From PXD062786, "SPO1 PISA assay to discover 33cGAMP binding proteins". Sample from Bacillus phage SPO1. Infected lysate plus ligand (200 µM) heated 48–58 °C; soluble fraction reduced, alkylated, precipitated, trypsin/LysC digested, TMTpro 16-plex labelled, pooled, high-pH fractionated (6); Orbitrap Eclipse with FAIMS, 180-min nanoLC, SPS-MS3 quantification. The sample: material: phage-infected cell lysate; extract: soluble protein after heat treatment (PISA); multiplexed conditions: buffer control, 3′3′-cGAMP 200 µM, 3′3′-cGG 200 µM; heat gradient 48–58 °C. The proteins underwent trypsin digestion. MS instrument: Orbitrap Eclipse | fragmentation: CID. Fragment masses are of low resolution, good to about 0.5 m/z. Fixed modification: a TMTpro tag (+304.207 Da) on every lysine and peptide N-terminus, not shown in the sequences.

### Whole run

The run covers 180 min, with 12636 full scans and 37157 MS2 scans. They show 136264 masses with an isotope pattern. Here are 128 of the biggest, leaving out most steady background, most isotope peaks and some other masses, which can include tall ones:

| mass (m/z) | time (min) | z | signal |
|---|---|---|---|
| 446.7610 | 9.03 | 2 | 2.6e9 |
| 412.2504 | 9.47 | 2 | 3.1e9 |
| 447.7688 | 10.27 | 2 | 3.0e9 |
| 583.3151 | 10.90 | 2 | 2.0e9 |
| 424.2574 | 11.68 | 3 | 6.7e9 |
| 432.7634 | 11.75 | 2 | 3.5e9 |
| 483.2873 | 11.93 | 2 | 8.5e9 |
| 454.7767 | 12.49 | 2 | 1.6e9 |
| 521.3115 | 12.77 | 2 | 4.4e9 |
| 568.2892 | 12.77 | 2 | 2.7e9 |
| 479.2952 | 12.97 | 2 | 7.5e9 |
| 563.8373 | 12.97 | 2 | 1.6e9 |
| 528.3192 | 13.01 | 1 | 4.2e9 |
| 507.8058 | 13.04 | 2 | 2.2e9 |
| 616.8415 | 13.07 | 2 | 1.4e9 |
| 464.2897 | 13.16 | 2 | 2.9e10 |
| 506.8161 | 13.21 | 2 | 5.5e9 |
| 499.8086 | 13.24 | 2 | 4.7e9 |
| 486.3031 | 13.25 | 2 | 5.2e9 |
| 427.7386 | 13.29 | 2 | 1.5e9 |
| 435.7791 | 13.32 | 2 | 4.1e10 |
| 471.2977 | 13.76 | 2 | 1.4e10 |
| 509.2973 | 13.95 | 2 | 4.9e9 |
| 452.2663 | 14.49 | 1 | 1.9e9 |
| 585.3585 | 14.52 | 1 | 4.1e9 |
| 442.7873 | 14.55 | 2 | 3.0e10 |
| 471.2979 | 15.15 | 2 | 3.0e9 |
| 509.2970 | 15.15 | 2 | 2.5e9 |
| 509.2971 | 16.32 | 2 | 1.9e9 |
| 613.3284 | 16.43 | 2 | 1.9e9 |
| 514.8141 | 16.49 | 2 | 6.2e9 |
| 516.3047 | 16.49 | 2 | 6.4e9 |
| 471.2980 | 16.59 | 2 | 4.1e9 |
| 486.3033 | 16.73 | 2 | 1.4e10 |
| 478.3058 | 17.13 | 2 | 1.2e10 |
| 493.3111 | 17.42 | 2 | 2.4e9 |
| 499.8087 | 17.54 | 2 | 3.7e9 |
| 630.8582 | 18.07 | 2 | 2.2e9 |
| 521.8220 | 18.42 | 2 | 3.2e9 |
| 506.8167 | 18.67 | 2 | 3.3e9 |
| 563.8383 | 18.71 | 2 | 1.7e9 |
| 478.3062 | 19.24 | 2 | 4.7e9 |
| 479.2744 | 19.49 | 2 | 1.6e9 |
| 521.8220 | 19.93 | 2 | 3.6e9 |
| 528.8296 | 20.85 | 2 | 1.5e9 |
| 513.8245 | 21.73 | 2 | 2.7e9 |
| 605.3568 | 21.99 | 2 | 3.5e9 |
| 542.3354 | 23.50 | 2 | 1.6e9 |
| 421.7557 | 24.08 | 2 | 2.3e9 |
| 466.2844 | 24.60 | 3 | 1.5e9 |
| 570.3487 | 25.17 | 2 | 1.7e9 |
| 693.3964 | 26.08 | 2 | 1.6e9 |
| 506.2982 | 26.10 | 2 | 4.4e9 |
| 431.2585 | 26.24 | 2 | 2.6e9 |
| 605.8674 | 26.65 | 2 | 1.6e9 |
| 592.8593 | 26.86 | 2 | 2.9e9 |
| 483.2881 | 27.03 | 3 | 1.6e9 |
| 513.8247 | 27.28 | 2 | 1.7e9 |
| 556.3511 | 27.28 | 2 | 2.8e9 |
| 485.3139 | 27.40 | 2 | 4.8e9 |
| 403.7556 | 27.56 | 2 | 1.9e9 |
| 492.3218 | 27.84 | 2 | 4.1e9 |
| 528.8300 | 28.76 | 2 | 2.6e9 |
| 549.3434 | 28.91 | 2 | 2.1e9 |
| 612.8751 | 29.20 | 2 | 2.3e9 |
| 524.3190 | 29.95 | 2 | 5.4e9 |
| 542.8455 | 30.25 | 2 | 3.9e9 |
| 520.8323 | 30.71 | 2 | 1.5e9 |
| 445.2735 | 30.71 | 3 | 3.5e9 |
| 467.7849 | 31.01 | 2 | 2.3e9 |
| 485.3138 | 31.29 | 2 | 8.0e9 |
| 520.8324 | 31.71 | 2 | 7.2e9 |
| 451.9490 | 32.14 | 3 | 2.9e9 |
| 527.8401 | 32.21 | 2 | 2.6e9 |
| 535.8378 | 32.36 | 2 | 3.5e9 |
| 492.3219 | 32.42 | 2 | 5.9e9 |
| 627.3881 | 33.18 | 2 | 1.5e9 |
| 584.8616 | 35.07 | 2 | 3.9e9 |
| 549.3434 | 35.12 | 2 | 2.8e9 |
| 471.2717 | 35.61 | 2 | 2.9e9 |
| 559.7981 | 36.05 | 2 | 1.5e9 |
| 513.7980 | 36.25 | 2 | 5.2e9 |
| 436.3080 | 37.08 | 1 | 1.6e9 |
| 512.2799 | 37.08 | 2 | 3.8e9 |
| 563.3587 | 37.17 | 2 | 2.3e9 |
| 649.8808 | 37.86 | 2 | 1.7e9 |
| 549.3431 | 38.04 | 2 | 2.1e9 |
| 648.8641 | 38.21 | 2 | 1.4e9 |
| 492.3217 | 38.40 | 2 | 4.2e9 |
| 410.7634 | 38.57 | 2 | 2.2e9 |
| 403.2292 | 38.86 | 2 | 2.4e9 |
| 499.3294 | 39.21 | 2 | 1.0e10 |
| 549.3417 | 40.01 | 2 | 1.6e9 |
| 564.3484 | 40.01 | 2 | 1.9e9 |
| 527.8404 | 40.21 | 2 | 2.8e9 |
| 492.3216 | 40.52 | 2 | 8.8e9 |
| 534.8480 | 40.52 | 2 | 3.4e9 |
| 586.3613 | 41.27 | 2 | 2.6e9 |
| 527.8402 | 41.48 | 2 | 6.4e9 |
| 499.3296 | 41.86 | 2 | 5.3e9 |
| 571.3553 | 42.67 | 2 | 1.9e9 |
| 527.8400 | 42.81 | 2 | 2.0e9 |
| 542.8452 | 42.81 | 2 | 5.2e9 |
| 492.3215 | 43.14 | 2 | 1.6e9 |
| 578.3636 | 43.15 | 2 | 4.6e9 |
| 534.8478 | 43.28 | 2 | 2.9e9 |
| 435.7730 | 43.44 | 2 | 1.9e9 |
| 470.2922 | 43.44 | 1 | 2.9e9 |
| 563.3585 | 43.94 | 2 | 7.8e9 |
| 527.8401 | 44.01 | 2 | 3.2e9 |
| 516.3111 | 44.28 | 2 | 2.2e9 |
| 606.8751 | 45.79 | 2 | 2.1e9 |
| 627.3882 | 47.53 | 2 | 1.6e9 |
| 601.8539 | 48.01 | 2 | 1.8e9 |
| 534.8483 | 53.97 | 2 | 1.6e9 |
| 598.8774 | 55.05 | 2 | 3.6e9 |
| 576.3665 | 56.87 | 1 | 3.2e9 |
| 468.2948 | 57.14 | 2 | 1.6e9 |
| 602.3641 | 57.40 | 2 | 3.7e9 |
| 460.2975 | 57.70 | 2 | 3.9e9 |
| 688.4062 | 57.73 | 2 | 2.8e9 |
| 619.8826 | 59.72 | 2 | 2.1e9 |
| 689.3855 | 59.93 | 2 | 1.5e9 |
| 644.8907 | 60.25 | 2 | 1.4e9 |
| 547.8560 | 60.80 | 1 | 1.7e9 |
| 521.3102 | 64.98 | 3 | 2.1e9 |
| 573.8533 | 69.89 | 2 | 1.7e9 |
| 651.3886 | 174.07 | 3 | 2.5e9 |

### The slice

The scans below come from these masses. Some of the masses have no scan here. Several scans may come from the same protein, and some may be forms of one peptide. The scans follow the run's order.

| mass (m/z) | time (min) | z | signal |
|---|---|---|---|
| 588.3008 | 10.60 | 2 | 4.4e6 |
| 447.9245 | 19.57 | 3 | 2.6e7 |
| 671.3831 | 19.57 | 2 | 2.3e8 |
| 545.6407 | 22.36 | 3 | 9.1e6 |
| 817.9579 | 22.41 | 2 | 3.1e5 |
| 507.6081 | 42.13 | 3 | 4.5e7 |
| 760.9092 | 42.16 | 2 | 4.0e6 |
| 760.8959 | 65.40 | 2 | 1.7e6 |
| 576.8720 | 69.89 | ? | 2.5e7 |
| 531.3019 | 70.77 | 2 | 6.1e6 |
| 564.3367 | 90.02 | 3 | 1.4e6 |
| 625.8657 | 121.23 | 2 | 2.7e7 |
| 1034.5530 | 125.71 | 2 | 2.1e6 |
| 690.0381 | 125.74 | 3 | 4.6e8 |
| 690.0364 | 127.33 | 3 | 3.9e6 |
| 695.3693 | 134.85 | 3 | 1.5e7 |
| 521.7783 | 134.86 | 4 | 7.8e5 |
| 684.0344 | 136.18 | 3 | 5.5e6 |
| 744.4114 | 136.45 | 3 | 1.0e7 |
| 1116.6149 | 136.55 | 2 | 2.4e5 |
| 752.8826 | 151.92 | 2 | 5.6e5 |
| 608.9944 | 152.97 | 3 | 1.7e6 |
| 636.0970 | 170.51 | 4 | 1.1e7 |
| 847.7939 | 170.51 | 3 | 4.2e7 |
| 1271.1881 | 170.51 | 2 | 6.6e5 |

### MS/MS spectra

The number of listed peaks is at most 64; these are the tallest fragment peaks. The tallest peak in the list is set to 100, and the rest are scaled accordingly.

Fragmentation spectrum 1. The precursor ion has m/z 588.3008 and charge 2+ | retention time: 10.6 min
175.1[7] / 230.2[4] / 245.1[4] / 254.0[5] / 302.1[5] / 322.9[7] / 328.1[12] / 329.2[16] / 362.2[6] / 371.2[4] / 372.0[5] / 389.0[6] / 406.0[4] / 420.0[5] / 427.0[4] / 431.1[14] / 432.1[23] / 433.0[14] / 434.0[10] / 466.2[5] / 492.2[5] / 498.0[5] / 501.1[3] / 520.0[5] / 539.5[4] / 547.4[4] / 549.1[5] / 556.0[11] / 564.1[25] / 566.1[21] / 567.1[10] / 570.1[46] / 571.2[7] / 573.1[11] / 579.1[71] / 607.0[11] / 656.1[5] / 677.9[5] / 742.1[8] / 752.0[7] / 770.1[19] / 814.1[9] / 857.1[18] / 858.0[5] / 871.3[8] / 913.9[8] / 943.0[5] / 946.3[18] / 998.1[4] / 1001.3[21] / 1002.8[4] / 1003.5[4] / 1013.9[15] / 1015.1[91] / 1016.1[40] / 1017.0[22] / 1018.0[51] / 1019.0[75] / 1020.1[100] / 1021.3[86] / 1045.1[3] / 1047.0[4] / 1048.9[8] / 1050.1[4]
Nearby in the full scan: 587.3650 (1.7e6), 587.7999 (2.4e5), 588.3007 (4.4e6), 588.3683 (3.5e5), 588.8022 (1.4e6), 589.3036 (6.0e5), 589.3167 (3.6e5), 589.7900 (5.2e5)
Candidates, best first:
#1 GGTSYSGSR | 90%
Ions assigned:
406.0	y4
656.1	y6 +SY
814.1	y8 +GT
520.0	b3 +GGT
607.0	b4 +S
770.1	b5 +Y
857.1	b6 +S
1001.3	b8 +GS
389.0	y4-NH3
752.0	b5-H2O
492.2	a3
742.1	a5
579.1	parent-H2O++
858.0	b6 M+1

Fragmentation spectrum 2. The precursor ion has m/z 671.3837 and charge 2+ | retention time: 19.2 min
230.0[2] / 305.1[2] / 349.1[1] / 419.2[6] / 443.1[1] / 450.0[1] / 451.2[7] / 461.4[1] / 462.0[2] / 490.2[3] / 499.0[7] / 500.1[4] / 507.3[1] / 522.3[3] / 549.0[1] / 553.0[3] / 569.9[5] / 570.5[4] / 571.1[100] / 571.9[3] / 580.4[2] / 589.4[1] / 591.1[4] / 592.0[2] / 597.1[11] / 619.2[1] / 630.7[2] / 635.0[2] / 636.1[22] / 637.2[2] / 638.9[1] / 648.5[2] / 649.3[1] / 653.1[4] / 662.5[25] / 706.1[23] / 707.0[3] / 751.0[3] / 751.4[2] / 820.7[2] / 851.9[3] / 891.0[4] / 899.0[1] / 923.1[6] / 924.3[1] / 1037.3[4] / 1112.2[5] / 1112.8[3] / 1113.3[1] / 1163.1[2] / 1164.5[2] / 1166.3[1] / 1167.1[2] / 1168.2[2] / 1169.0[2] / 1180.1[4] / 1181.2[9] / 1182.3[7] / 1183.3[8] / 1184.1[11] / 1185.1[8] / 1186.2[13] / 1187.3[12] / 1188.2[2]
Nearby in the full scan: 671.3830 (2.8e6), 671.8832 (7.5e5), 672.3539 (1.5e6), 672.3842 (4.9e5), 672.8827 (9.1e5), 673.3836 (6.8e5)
Candidates, best first:
#1 NATDNAK | 99%
Ions assigned:
451.2	y1 +K
522.3	y2 +A
636.1	y3 +N
419.2	b1 +N
490.2	b2 +A
591.1	b3 +T
706.1	b4 +D
891.0	b6 +NA
662.5	parent-H2O++
592.0	b3 M+1
637.2	y3 M+1
707.0	b4 M+1

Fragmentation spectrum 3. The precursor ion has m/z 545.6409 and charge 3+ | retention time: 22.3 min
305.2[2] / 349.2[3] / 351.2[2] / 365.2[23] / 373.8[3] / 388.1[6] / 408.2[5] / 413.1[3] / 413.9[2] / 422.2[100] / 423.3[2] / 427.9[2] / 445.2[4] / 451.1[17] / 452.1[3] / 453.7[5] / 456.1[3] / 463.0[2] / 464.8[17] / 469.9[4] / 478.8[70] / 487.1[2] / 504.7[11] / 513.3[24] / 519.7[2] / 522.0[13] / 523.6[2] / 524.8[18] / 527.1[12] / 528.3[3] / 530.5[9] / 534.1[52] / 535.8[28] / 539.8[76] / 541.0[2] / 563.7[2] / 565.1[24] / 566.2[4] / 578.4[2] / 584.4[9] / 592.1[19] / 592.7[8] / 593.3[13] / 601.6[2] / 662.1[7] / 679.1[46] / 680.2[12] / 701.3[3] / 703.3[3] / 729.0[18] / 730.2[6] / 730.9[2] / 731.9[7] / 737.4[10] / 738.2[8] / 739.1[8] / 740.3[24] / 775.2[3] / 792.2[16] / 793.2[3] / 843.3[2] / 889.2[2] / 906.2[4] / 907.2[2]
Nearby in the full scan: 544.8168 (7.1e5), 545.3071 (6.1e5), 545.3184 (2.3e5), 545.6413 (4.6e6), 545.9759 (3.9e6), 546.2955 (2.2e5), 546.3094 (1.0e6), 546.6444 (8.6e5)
Candidates, best first:
#1 TGEHNLNNK | 99%
Ions assigned:
451.1	y1 +K
565.1	y2 +N
679.1	y3 +N
792.2	y4 +L
906.2	y5 +N
453.7	y5++
522.0	y6++ +H
592.1	b3 +TGE
729.0	b4 +H
365.2	b4++
422.2	b5++ +N
478.8	b6++ +L
535.8	b7++ +N
592.7	b8++ +N
662.1	y3-NH3
539.8	parent-H2O+++
452.1	y1 M+1
566.2	y2 M+1
680.2	y3 M+1
730.2	b4 M+1
793.2	y4 M+1
907.2	y5 M+1

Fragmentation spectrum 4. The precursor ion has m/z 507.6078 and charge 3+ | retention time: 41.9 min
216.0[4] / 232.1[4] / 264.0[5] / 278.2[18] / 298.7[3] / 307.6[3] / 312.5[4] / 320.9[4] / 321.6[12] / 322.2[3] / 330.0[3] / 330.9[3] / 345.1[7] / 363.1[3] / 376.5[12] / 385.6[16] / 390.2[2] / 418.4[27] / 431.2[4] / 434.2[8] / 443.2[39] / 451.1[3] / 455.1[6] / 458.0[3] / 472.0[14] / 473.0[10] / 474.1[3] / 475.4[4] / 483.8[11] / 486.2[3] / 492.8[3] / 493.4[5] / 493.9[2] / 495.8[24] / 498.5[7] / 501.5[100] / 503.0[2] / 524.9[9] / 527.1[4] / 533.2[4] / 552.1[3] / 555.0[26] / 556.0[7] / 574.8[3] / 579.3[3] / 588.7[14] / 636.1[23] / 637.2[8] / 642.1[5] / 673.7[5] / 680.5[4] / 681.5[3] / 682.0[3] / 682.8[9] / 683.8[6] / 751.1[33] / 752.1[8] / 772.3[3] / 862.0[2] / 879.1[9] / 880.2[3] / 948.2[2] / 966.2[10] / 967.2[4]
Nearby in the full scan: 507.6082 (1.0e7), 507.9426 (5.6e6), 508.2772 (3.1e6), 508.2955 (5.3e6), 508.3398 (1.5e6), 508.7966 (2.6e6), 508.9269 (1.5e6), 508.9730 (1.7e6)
Candidates, best first:
#1 LHSQDYQIGR | 99%
Ions assigned:
232.1	y2 +GR
345.1	y3 +I
636.1	y5 +YQ
751.1	y6 +D
879.1	y7 +Q
966.2	y8 +S
483.8	y8++
552.1	y9++ +H
555.0	b2 +LH
278.2	b2++
642.1	b3 +S
321.6	b3++
385.6	b4++ +Q
443.2	b5++ +D
524.9	b6++ +Y
588.7	b7++ +Q
673.7	b9++ +IG
455.1	y4-H2O
434.2	b5-H2O++
390.2	a1
527.1	a2
376.5	y6++ or b4-H2O++
501.5	parent-H2O+++
556.0	b2 M+1
637.2	y5 M+1
752.1	y6 M+1
880.2	y7 M+1
967.2	y8 M+1

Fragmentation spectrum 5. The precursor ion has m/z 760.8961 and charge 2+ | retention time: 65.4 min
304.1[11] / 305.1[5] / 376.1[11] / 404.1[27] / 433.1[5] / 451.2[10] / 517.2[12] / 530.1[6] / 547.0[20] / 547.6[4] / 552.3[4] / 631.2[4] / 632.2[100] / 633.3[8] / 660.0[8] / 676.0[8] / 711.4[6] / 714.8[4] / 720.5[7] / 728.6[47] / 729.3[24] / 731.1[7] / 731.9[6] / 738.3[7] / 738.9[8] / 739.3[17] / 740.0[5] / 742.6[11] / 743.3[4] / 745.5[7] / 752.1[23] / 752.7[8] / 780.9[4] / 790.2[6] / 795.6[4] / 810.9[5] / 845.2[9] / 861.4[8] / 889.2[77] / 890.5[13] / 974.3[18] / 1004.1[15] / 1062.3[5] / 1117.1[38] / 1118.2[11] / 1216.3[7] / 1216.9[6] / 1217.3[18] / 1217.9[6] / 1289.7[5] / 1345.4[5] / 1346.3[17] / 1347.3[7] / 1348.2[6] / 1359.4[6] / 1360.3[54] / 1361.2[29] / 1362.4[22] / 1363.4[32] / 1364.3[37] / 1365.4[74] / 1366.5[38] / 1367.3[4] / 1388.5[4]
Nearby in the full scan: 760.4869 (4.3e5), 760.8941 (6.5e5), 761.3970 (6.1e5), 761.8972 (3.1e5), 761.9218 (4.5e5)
Candidates, best first:
#1 VLDVNENEER | 99%
Ions assigned:
304.1	y2 +ER
433.1	y3 +E
547.0	y4 +N
676.0	y5 +E
790.2	y6 +N
889.2	y7 +V
1004.1	y8 +D
1117.1	y9 +L
404.1	b1 +V
517.2	b2 +L
632.2	b3 +D
731.1	b4 +V
845.2	b5 +N
974.3	b6 +E
1217.3	b8 +NE
1346.3	b9 +E
530.1	y4-NH3
376.1	a1
752.7	parent-NH3++
633.3	b3 M+1
1118.2	y9 M+1
1347.3	b9 M+1

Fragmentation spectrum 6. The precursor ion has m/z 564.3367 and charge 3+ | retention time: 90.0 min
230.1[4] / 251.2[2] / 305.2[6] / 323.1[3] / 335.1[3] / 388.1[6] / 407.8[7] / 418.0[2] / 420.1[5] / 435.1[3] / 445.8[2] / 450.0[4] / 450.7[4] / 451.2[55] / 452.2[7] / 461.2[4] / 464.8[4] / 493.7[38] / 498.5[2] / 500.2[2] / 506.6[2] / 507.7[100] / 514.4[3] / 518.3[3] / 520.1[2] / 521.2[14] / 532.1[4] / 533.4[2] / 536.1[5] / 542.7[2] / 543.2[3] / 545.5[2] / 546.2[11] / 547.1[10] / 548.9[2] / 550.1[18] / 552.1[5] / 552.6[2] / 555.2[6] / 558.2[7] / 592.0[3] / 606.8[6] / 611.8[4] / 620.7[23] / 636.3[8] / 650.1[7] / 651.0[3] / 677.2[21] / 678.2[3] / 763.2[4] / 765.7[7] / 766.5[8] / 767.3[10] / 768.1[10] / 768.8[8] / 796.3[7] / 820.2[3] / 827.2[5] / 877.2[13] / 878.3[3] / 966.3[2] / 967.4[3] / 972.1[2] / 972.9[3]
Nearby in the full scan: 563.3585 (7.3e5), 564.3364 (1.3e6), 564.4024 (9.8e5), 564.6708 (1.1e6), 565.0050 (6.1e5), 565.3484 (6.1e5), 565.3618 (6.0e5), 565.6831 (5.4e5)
Candidates, best first:
#1 DTEIGGHLIK | 99%
Ions assigned:
451.2	y1 +K
677.2	y3 +LI
464.8	y6++ +GGH
636.3	y9++ +TEI
420.1	b1 +D
650.1	b3 +TE
763.2	b4 +I
820.2	b5 +G
877.2	b6 +G
507.7	b7++ +H
620.7	b9++ +LI
546.2	y2-H2O
521.2	y7++ or b2
452.2	y1 M+1
651.0	b3 M+1
678.2	y3 M+1
878.3	b6 M+1

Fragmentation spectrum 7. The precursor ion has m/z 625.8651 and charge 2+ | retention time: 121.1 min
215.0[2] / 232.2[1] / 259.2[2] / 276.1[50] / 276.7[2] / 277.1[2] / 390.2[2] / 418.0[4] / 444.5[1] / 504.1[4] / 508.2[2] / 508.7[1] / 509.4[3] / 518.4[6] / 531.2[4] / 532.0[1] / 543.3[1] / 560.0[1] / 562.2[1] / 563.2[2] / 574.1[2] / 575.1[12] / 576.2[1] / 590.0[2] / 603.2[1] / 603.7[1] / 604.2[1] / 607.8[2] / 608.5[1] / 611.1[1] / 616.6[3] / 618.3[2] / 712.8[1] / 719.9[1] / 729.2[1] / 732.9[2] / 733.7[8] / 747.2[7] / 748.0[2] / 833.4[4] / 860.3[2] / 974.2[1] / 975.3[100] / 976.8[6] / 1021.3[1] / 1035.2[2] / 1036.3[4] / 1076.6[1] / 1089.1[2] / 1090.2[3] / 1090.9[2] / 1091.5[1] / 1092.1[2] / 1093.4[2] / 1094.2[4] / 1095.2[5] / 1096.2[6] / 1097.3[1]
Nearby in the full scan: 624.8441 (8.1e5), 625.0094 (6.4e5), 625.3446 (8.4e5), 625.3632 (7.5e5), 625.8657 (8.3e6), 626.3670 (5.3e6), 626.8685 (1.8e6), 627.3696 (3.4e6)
Candidates, best first:
#1 LLSELDTR | 90%
Ions assigned:
276.1	y2 +TR
504.1	y4 +LD
833.4	y7 +LSE
418.0	b1 +L
531.2	b2 +L
747.2	b4 +SE
975.3	b6 +LD
616.6	parent-H2O++
532.0	b2 M+1

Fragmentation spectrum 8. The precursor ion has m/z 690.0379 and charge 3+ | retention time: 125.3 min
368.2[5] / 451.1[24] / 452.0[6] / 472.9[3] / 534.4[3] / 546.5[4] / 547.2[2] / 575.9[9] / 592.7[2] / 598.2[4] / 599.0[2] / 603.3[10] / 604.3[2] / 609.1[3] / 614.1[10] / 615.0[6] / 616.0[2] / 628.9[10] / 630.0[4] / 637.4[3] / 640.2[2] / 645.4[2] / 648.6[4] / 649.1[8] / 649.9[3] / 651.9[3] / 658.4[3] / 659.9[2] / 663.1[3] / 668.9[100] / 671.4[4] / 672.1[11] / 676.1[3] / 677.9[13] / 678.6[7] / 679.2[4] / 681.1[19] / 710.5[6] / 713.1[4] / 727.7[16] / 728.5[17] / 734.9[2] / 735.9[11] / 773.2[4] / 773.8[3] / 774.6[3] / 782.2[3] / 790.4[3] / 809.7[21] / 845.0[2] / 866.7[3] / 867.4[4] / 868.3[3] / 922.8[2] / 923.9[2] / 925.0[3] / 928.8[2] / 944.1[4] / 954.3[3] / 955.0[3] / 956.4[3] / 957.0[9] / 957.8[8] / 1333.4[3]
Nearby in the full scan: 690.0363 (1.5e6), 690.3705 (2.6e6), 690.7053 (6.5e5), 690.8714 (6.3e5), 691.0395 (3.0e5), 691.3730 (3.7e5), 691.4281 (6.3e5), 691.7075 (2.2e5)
Candidates, best first:
#1 DNDPVVFLEHM(+15.99)K | 99%
Ions assigned:
451.1	y1 +K
598.2	y2 +M(+15.99)
710.5	y9++
649.1	b3 +DND
1333.4	b9
735.9	b10++ +H
809.7	b11++ +M(+15.99)
603.3	y7-H2O++ or b8++
452.0	y1 M+1
649.9	b3 M+1

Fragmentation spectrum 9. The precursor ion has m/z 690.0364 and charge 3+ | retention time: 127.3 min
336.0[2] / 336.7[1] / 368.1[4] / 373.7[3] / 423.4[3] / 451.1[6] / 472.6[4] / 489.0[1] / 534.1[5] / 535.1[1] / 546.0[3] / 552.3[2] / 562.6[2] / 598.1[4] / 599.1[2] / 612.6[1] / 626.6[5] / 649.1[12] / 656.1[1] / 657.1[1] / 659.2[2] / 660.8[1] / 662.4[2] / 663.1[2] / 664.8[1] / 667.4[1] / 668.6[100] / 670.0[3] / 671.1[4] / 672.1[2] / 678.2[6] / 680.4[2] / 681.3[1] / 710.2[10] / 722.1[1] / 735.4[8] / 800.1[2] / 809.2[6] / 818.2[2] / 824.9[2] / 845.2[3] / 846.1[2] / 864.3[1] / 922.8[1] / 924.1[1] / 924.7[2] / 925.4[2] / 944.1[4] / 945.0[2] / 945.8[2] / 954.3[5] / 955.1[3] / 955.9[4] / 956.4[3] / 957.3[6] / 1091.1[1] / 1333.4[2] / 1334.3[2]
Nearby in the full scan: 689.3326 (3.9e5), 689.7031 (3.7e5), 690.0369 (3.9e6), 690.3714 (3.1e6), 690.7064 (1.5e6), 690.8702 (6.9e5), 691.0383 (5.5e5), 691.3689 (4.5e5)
The same precursor as scan 8, but 2 min later. The peaks in common include scan 8's b3, b9, y1, y2 and y9++.
Candidates, best first:
#1 DNDPVVFLEHM(+15.99)K | 99%
Ions assigned:
451.1	y1 +K
598.1	y2 +M(+15.99)
368.1	y3++ +H
710.2	y9++
534.1	b2 +DN
649.1	b3 +D
845.2	b5 +PV
472.6	b6++ +V
546.0	b7++ +F
1333.4	b9 +LE
809.2	b11++ +HM(+15.99)
800.1	b11-H2O++
735.4	y3 or b10++
535.1	b2 M+1
846.1	b5 M+1
1334.3	b9 M+1

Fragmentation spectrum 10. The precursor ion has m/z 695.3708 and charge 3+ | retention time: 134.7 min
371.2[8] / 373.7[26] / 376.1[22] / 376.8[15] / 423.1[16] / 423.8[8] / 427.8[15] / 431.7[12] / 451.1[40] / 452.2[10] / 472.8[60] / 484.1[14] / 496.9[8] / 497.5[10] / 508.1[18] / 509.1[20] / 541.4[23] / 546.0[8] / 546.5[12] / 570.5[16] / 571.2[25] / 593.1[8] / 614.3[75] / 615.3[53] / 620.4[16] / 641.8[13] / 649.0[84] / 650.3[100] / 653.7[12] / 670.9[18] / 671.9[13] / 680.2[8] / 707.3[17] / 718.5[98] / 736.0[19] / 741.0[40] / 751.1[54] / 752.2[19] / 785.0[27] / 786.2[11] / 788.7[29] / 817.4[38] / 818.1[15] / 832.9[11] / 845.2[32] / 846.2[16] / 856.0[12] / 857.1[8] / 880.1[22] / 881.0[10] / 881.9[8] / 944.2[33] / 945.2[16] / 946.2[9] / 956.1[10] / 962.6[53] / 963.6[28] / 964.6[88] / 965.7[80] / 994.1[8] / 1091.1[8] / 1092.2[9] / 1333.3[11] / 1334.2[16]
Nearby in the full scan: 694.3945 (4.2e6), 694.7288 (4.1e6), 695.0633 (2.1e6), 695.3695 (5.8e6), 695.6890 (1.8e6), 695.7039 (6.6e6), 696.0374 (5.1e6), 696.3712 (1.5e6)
Compared with scan 8, this peptide measures about 16.00 Da heavier. The peaks in common include that scan's b3, b9 and y1. Moved by the same mass, divided by the ion's charge: scan 8's b11++ to 817.4, y2 to 614.3, y9++ to 718.5.
Candidates, best first:
#1 DNDPVVFLEHM(+31.99)K | 90%
Ions assigned:
451.1	y1 +K
614.3	y2 +M(+31.99)
751.1	y3 +H
376.1	y3++
880.1	y4 +E
496.9	y5++ +L
570.5	y6++ +F
620.4	y7++ +V
718.5	y9++ +PV
832.9	y11++ +ND
649.0	b3 +DND
845.2	b5 +PV
944.2	b6 +V
472.8	b6++
1091.1	b7 +F
546.0	b7++
1333.3	b9 +LE
817.4	b11++ +HM(+31.99)
452.2	y1 M+1
752.2	y3 M+1
846.2	b5 M+1
881.0	y4 M+1
945.2	b6 M+1

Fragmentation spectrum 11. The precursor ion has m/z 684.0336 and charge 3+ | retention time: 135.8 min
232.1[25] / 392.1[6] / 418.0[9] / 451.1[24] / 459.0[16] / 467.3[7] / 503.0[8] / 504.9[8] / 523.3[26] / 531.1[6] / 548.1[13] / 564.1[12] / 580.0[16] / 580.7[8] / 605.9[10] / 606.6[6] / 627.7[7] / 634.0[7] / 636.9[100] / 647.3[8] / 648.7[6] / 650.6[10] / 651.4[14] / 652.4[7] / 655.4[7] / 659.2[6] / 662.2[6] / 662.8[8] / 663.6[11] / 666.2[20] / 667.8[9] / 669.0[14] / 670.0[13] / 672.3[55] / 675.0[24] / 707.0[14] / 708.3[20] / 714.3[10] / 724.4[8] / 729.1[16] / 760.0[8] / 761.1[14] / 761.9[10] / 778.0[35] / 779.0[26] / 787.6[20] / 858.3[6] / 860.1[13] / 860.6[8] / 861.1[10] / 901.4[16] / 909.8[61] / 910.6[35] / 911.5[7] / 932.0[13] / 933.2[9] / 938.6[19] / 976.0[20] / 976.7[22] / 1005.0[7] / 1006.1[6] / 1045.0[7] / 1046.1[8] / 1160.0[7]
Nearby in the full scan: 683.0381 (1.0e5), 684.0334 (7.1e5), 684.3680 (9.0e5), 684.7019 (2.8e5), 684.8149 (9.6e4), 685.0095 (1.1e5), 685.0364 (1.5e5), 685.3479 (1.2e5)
Candidates, best first:
#1 ILGDNDINIATM(+15.99)QVGR | 90%
Ions assigned:
232.1	y2 +GR
459.0	y4 +QV
605.9	y5 +M(+15.99)
707.0	y6 +T
778.0	y7 +A
418.0	b1 +I
531.1	b2 +L
580.0	b8++
636.9	b9++ +I
672.3	b10++ +A
860.1	b13++ +TM(+15.99)Q
909.8	b14++ +V
938.6	b15++ +G
761.1	y7-NH3
627.7	b9-H2O++

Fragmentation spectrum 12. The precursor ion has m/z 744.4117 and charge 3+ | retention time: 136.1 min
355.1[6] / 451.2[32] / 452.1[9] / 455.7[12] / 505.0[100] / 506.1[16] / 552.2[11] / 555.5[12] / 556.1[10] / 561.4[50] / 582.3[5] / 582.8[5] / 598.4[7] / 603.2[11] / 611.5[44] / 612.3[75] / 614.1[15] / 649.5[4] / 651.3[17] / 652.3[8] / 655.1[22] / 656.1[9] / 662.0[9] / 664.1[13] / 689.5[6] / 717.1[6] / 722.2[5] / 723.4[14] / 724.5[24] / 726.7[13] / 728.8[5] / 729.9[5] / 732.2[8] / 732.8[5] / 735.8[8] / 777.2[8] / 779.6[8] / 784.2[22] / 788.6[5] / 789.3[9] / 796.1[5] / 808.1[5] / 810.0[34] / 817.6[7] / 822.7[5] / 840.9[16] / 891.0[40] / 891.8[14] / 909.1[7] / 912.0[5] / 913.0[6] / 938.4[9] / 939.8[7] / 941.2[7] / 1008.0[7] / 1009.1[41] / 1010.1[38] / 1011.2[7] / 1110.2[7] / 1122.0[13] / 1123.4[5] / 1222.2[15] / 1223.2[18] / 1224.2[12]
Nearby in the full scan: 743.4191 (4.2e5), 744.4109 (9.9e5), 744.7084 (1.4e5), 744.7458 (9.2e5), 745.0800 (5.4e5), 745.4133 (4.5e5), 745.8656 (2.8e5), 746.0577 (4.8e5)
Candidates, best first:
#1 AYGAELVLTPGAEGM(+15.99)K | 99%
Ions assigned:
451.2	y1 +K
655.1	y3 +GM(+15.99)
784.2	y4 +E
1009.1	y7 +PGA
505.0	y7++
1110.2	y8 +T
555.5	y8++
1223.2	y9 +L
612.3	y9++
662.0	y10++ +V
796.1	b5
909.1	b6 +L
561.4	b8++ +VL
611.5	b9++ +T
724.5	b12++ +PGA
789.3	b13++ +E
891.0	b15++ +GM(+15.99)
552.2	b8-H2O++
651.3	b10-H2O++
779.6	b13-H2O++
452.1	y1 M+1
656.1	y3 M+1
1224.2	y9 M+1

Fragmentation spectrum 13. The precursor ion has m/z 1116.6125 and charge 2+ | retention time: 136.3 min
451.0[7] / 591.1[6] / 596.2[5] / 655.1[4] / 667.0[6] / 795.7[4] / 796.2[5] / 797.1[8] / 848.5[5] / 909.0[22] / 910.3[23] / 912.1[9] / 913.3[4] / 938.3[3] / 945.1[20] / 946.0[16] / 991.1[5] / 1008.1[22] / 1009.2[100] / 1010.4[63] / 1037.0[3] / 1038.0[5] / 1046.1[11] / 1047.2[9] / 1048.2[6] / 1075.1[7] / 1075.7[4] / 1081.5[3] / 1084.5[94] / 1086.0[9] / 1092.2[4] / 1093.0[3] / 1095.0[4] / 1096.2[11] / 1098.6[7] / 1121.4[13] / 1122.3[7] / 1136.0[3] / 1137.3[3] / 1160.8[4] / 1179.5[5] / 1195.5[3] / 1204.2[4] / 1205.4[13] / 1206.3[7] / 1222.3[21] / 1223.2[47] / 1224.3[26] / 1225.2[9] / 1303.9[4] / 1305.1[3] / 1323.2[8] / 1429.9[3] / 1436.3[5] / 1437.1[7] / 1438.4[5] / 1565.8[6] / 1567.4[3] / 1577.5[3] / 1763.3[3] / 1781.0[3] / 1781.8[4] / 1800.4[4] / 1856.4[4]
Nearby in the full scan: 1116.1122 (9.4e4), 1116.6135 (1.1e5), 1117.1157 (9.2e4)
Candidates, best first:
#1 AYGAELVLTPGAEGM(+15.99)K selected as M+1 | 99%
Ions assigned:
451.0	y1 +K
655.1	y3 +GM(+15.99)
912.1	y6 +GAE
1009.2	y7 +P
1223.2	y9 +LT
596.2	b3 +AYG
667.0	b4 +A
796.2	b5 +E
909.0	b6 +L
1121.4	b8 +VL
1222.3	b9 +T
1092.2	y8-H2O
1205.4	y9-H2O or b9-NH3
1122.3	b8 M+1
1224.3	y9 M+1

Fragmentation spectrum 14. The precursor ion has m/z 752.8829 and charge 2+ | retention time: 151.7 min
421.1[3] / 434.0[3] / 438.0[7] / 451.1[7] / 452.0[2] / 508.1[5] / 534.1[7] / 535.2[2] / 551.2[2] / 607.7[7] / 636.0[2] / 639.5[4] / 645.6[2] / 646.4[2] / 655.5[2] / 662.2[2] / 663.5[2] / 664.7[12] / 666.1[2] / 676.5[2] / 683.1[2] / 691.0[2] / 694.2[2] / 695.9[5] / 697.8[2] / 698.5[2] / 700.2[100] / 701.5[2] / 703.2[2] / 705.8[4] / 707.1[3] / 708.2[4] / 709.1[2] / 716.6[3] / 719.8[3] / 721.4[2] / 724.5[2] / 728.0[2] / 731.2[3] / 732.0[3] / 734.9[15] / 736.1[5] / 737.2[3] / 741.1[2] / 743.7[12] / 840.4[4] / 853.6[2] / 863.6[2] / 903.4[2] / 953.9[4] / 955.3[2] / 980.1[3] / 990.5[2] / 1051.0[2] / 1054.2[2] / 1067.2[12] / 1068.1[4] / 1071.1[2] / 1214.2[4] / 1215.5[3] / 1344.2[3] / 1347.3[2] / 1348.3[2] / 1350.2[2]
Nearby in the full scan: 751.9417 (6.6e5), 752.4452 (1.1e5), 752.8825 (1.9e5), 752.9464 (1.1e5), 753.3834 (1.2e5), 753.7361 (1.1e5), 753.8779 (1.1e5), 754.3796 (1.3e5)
Candidates, best first:
#1 ETTGFNIFNAS | 99%
Ions assigned:
438.0	y4
434.0	b1 +E
636.0	b3 +TT
840.4	b5 +GF
1067.2	b7 +NI
743.7	parent-H2O++
1068.1	b7 M+1

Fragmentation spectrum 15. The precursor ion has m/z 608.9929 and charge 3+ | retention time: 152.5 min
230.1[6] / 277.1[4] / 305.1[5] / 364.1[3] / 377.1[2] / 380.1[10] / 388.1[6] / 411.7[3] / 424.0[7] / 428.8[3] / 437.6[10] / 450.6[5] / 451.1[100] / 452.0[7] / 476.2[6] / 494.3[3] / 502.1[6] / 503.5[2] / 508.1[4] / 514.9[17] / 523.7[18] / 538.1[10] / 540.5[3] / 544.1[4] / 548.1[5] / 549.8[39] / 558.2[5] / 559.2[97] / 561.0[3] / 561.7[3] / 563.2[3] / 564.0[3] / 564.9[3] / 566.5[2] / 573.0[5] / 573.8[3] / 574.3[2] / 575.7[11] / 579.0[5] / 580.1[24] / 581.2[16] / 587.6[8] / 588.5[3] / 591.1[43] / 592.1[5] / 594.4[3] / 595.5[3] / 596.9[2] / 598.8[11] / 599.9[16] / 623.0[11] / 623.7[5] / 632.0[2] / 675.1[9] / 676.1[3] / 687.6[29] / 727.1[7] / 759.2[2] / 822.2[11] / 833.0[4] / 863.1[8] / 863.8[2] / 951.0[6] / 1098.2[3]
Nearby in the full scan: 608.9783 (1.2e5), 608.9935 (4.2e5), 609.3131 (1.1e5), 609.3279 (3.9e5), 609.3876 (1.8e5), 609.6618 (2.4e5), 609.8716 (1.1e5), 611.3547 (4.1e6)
Candidates, best first:
#1 VEAAFEM(+15.99)FEK | 99%
Ions assigned:
451.1	y1 +K
580.1	y2 +E
727.1	y3 +F
437.6	y4++ +M(+15.99)
502.1	y5++ +E
575.7	y6++ +F
675.1	b4
822.2	b5 +F
411.7	b5++
476.2	b6++ +E
1098.2	b7 +M(+15.99)
549.8	b7++
623.0	b8++ +F
687.6	b9++ +E
514.9	b2-H2O
452.0	y1 M+1
676.1	b4 M+1

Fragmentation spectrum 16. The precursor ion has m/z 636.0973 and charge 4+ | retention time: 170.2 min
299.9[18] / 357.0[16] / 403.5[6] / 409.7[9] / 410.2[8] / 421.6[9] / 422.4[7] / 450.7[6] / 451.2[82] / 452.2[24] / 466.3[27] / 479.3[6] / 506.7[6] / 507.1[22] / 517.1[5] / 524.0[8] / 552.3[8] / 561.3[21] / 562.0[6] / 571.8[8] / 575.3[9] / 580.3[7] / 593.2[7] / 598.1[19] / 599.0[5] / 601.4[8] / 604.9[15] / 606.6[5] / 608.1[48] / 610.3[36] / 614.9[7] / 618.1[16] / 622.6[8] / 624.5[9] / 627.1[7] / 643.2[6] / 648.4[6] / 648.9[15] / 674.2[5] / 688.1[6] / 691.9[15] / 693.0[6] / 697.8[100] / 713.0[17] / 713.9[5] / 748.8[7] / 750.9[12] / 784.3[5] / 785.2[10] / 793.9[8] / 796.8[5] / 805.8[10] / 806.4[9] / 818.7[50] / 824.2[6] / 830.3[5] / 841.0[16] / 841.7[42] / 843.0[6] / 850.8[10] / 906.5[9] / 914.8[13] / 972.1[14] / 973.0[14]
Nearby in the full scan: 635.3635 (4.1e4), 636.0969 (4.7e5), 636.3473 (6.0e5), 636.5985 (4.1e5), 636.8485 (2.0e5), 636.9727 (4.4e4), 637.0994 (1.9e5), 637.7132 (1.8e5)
Candidates, best first:
#1 LVTEALDNNPQSIEDFK | 99%
Ions assigned:
451.2	y1 +K
598.1	y2 +F
713.0	y3 +D
357.0	y3++
421.6	y4++ +E
805.8	y11++
517.1	b2 +LV
618.1	b3 +T
793.9	b12++
914.8	b14++ +IE
580.3	y2-H2O
824.2	y4-H2O
571.8	b8-H2O++
452.2	y1 M+1
599.0	y2 M+1
713.9	y3 M+1

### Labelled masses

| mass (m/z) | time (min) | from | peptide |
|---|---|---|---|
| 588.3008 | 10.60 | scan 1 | GGTSYSGSR |
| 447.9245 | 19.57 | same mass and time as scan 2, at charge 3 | NATDNAK |
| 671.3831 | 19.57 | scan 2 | NATDNAK |
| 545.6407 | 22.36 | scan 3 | TGEHNLNNK |
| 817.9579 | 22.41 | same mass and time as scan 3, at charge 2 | TGEHNLNNK |
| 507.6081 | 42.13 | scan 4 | LHSQDYQIGR |
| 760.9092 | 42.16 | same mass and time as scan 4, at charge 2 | LHSQDYQIGR |
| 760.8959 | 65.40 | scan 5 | VLDVNENEER |
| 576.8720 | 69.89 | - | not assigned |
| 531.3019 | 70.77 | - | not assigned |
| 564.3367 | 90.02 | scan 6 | DTEIGGHLIK |
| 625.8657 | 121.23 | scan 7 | LLSELDTR |
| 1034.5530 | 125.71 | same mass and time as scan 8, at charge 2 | DNDPVVFLEHM(+15.99)K |
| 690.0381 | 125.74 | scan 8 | DNDPVVFLEHM(+15.99)K |
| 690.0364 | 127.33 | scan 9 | DNDPVVFLEHM(+15.99)K |
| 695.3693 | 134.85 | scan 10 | DNDPVVFLEHM(+31.99)K |
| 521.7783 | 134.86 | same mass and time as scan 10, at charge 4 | DNDPVVFLEHM(+31.99)K |
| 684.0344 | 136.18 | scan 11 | ILGDNDINIATM(+15.99)QVGR |
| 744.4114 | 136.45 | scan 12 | AYGAELVLTPGAEGM(+15.99)K |
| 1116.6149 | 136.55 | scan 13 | AYGAELVLTPGAEGM(+15.99)K selected as M+1 |
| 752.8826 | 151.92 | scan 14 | ETTGFNIFNAS |
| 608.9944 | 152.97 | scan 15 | VEAAFEM(+15.99)FEK |
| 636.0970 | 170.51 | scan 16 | LVTEALDNNPQSIEDFK |
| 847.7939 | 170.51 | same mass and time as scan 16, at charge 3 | LVTEALDNNPQSIEDFK |
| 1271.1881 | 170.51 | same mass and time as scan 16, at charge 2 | LVTEALDNNPQSIEDFK |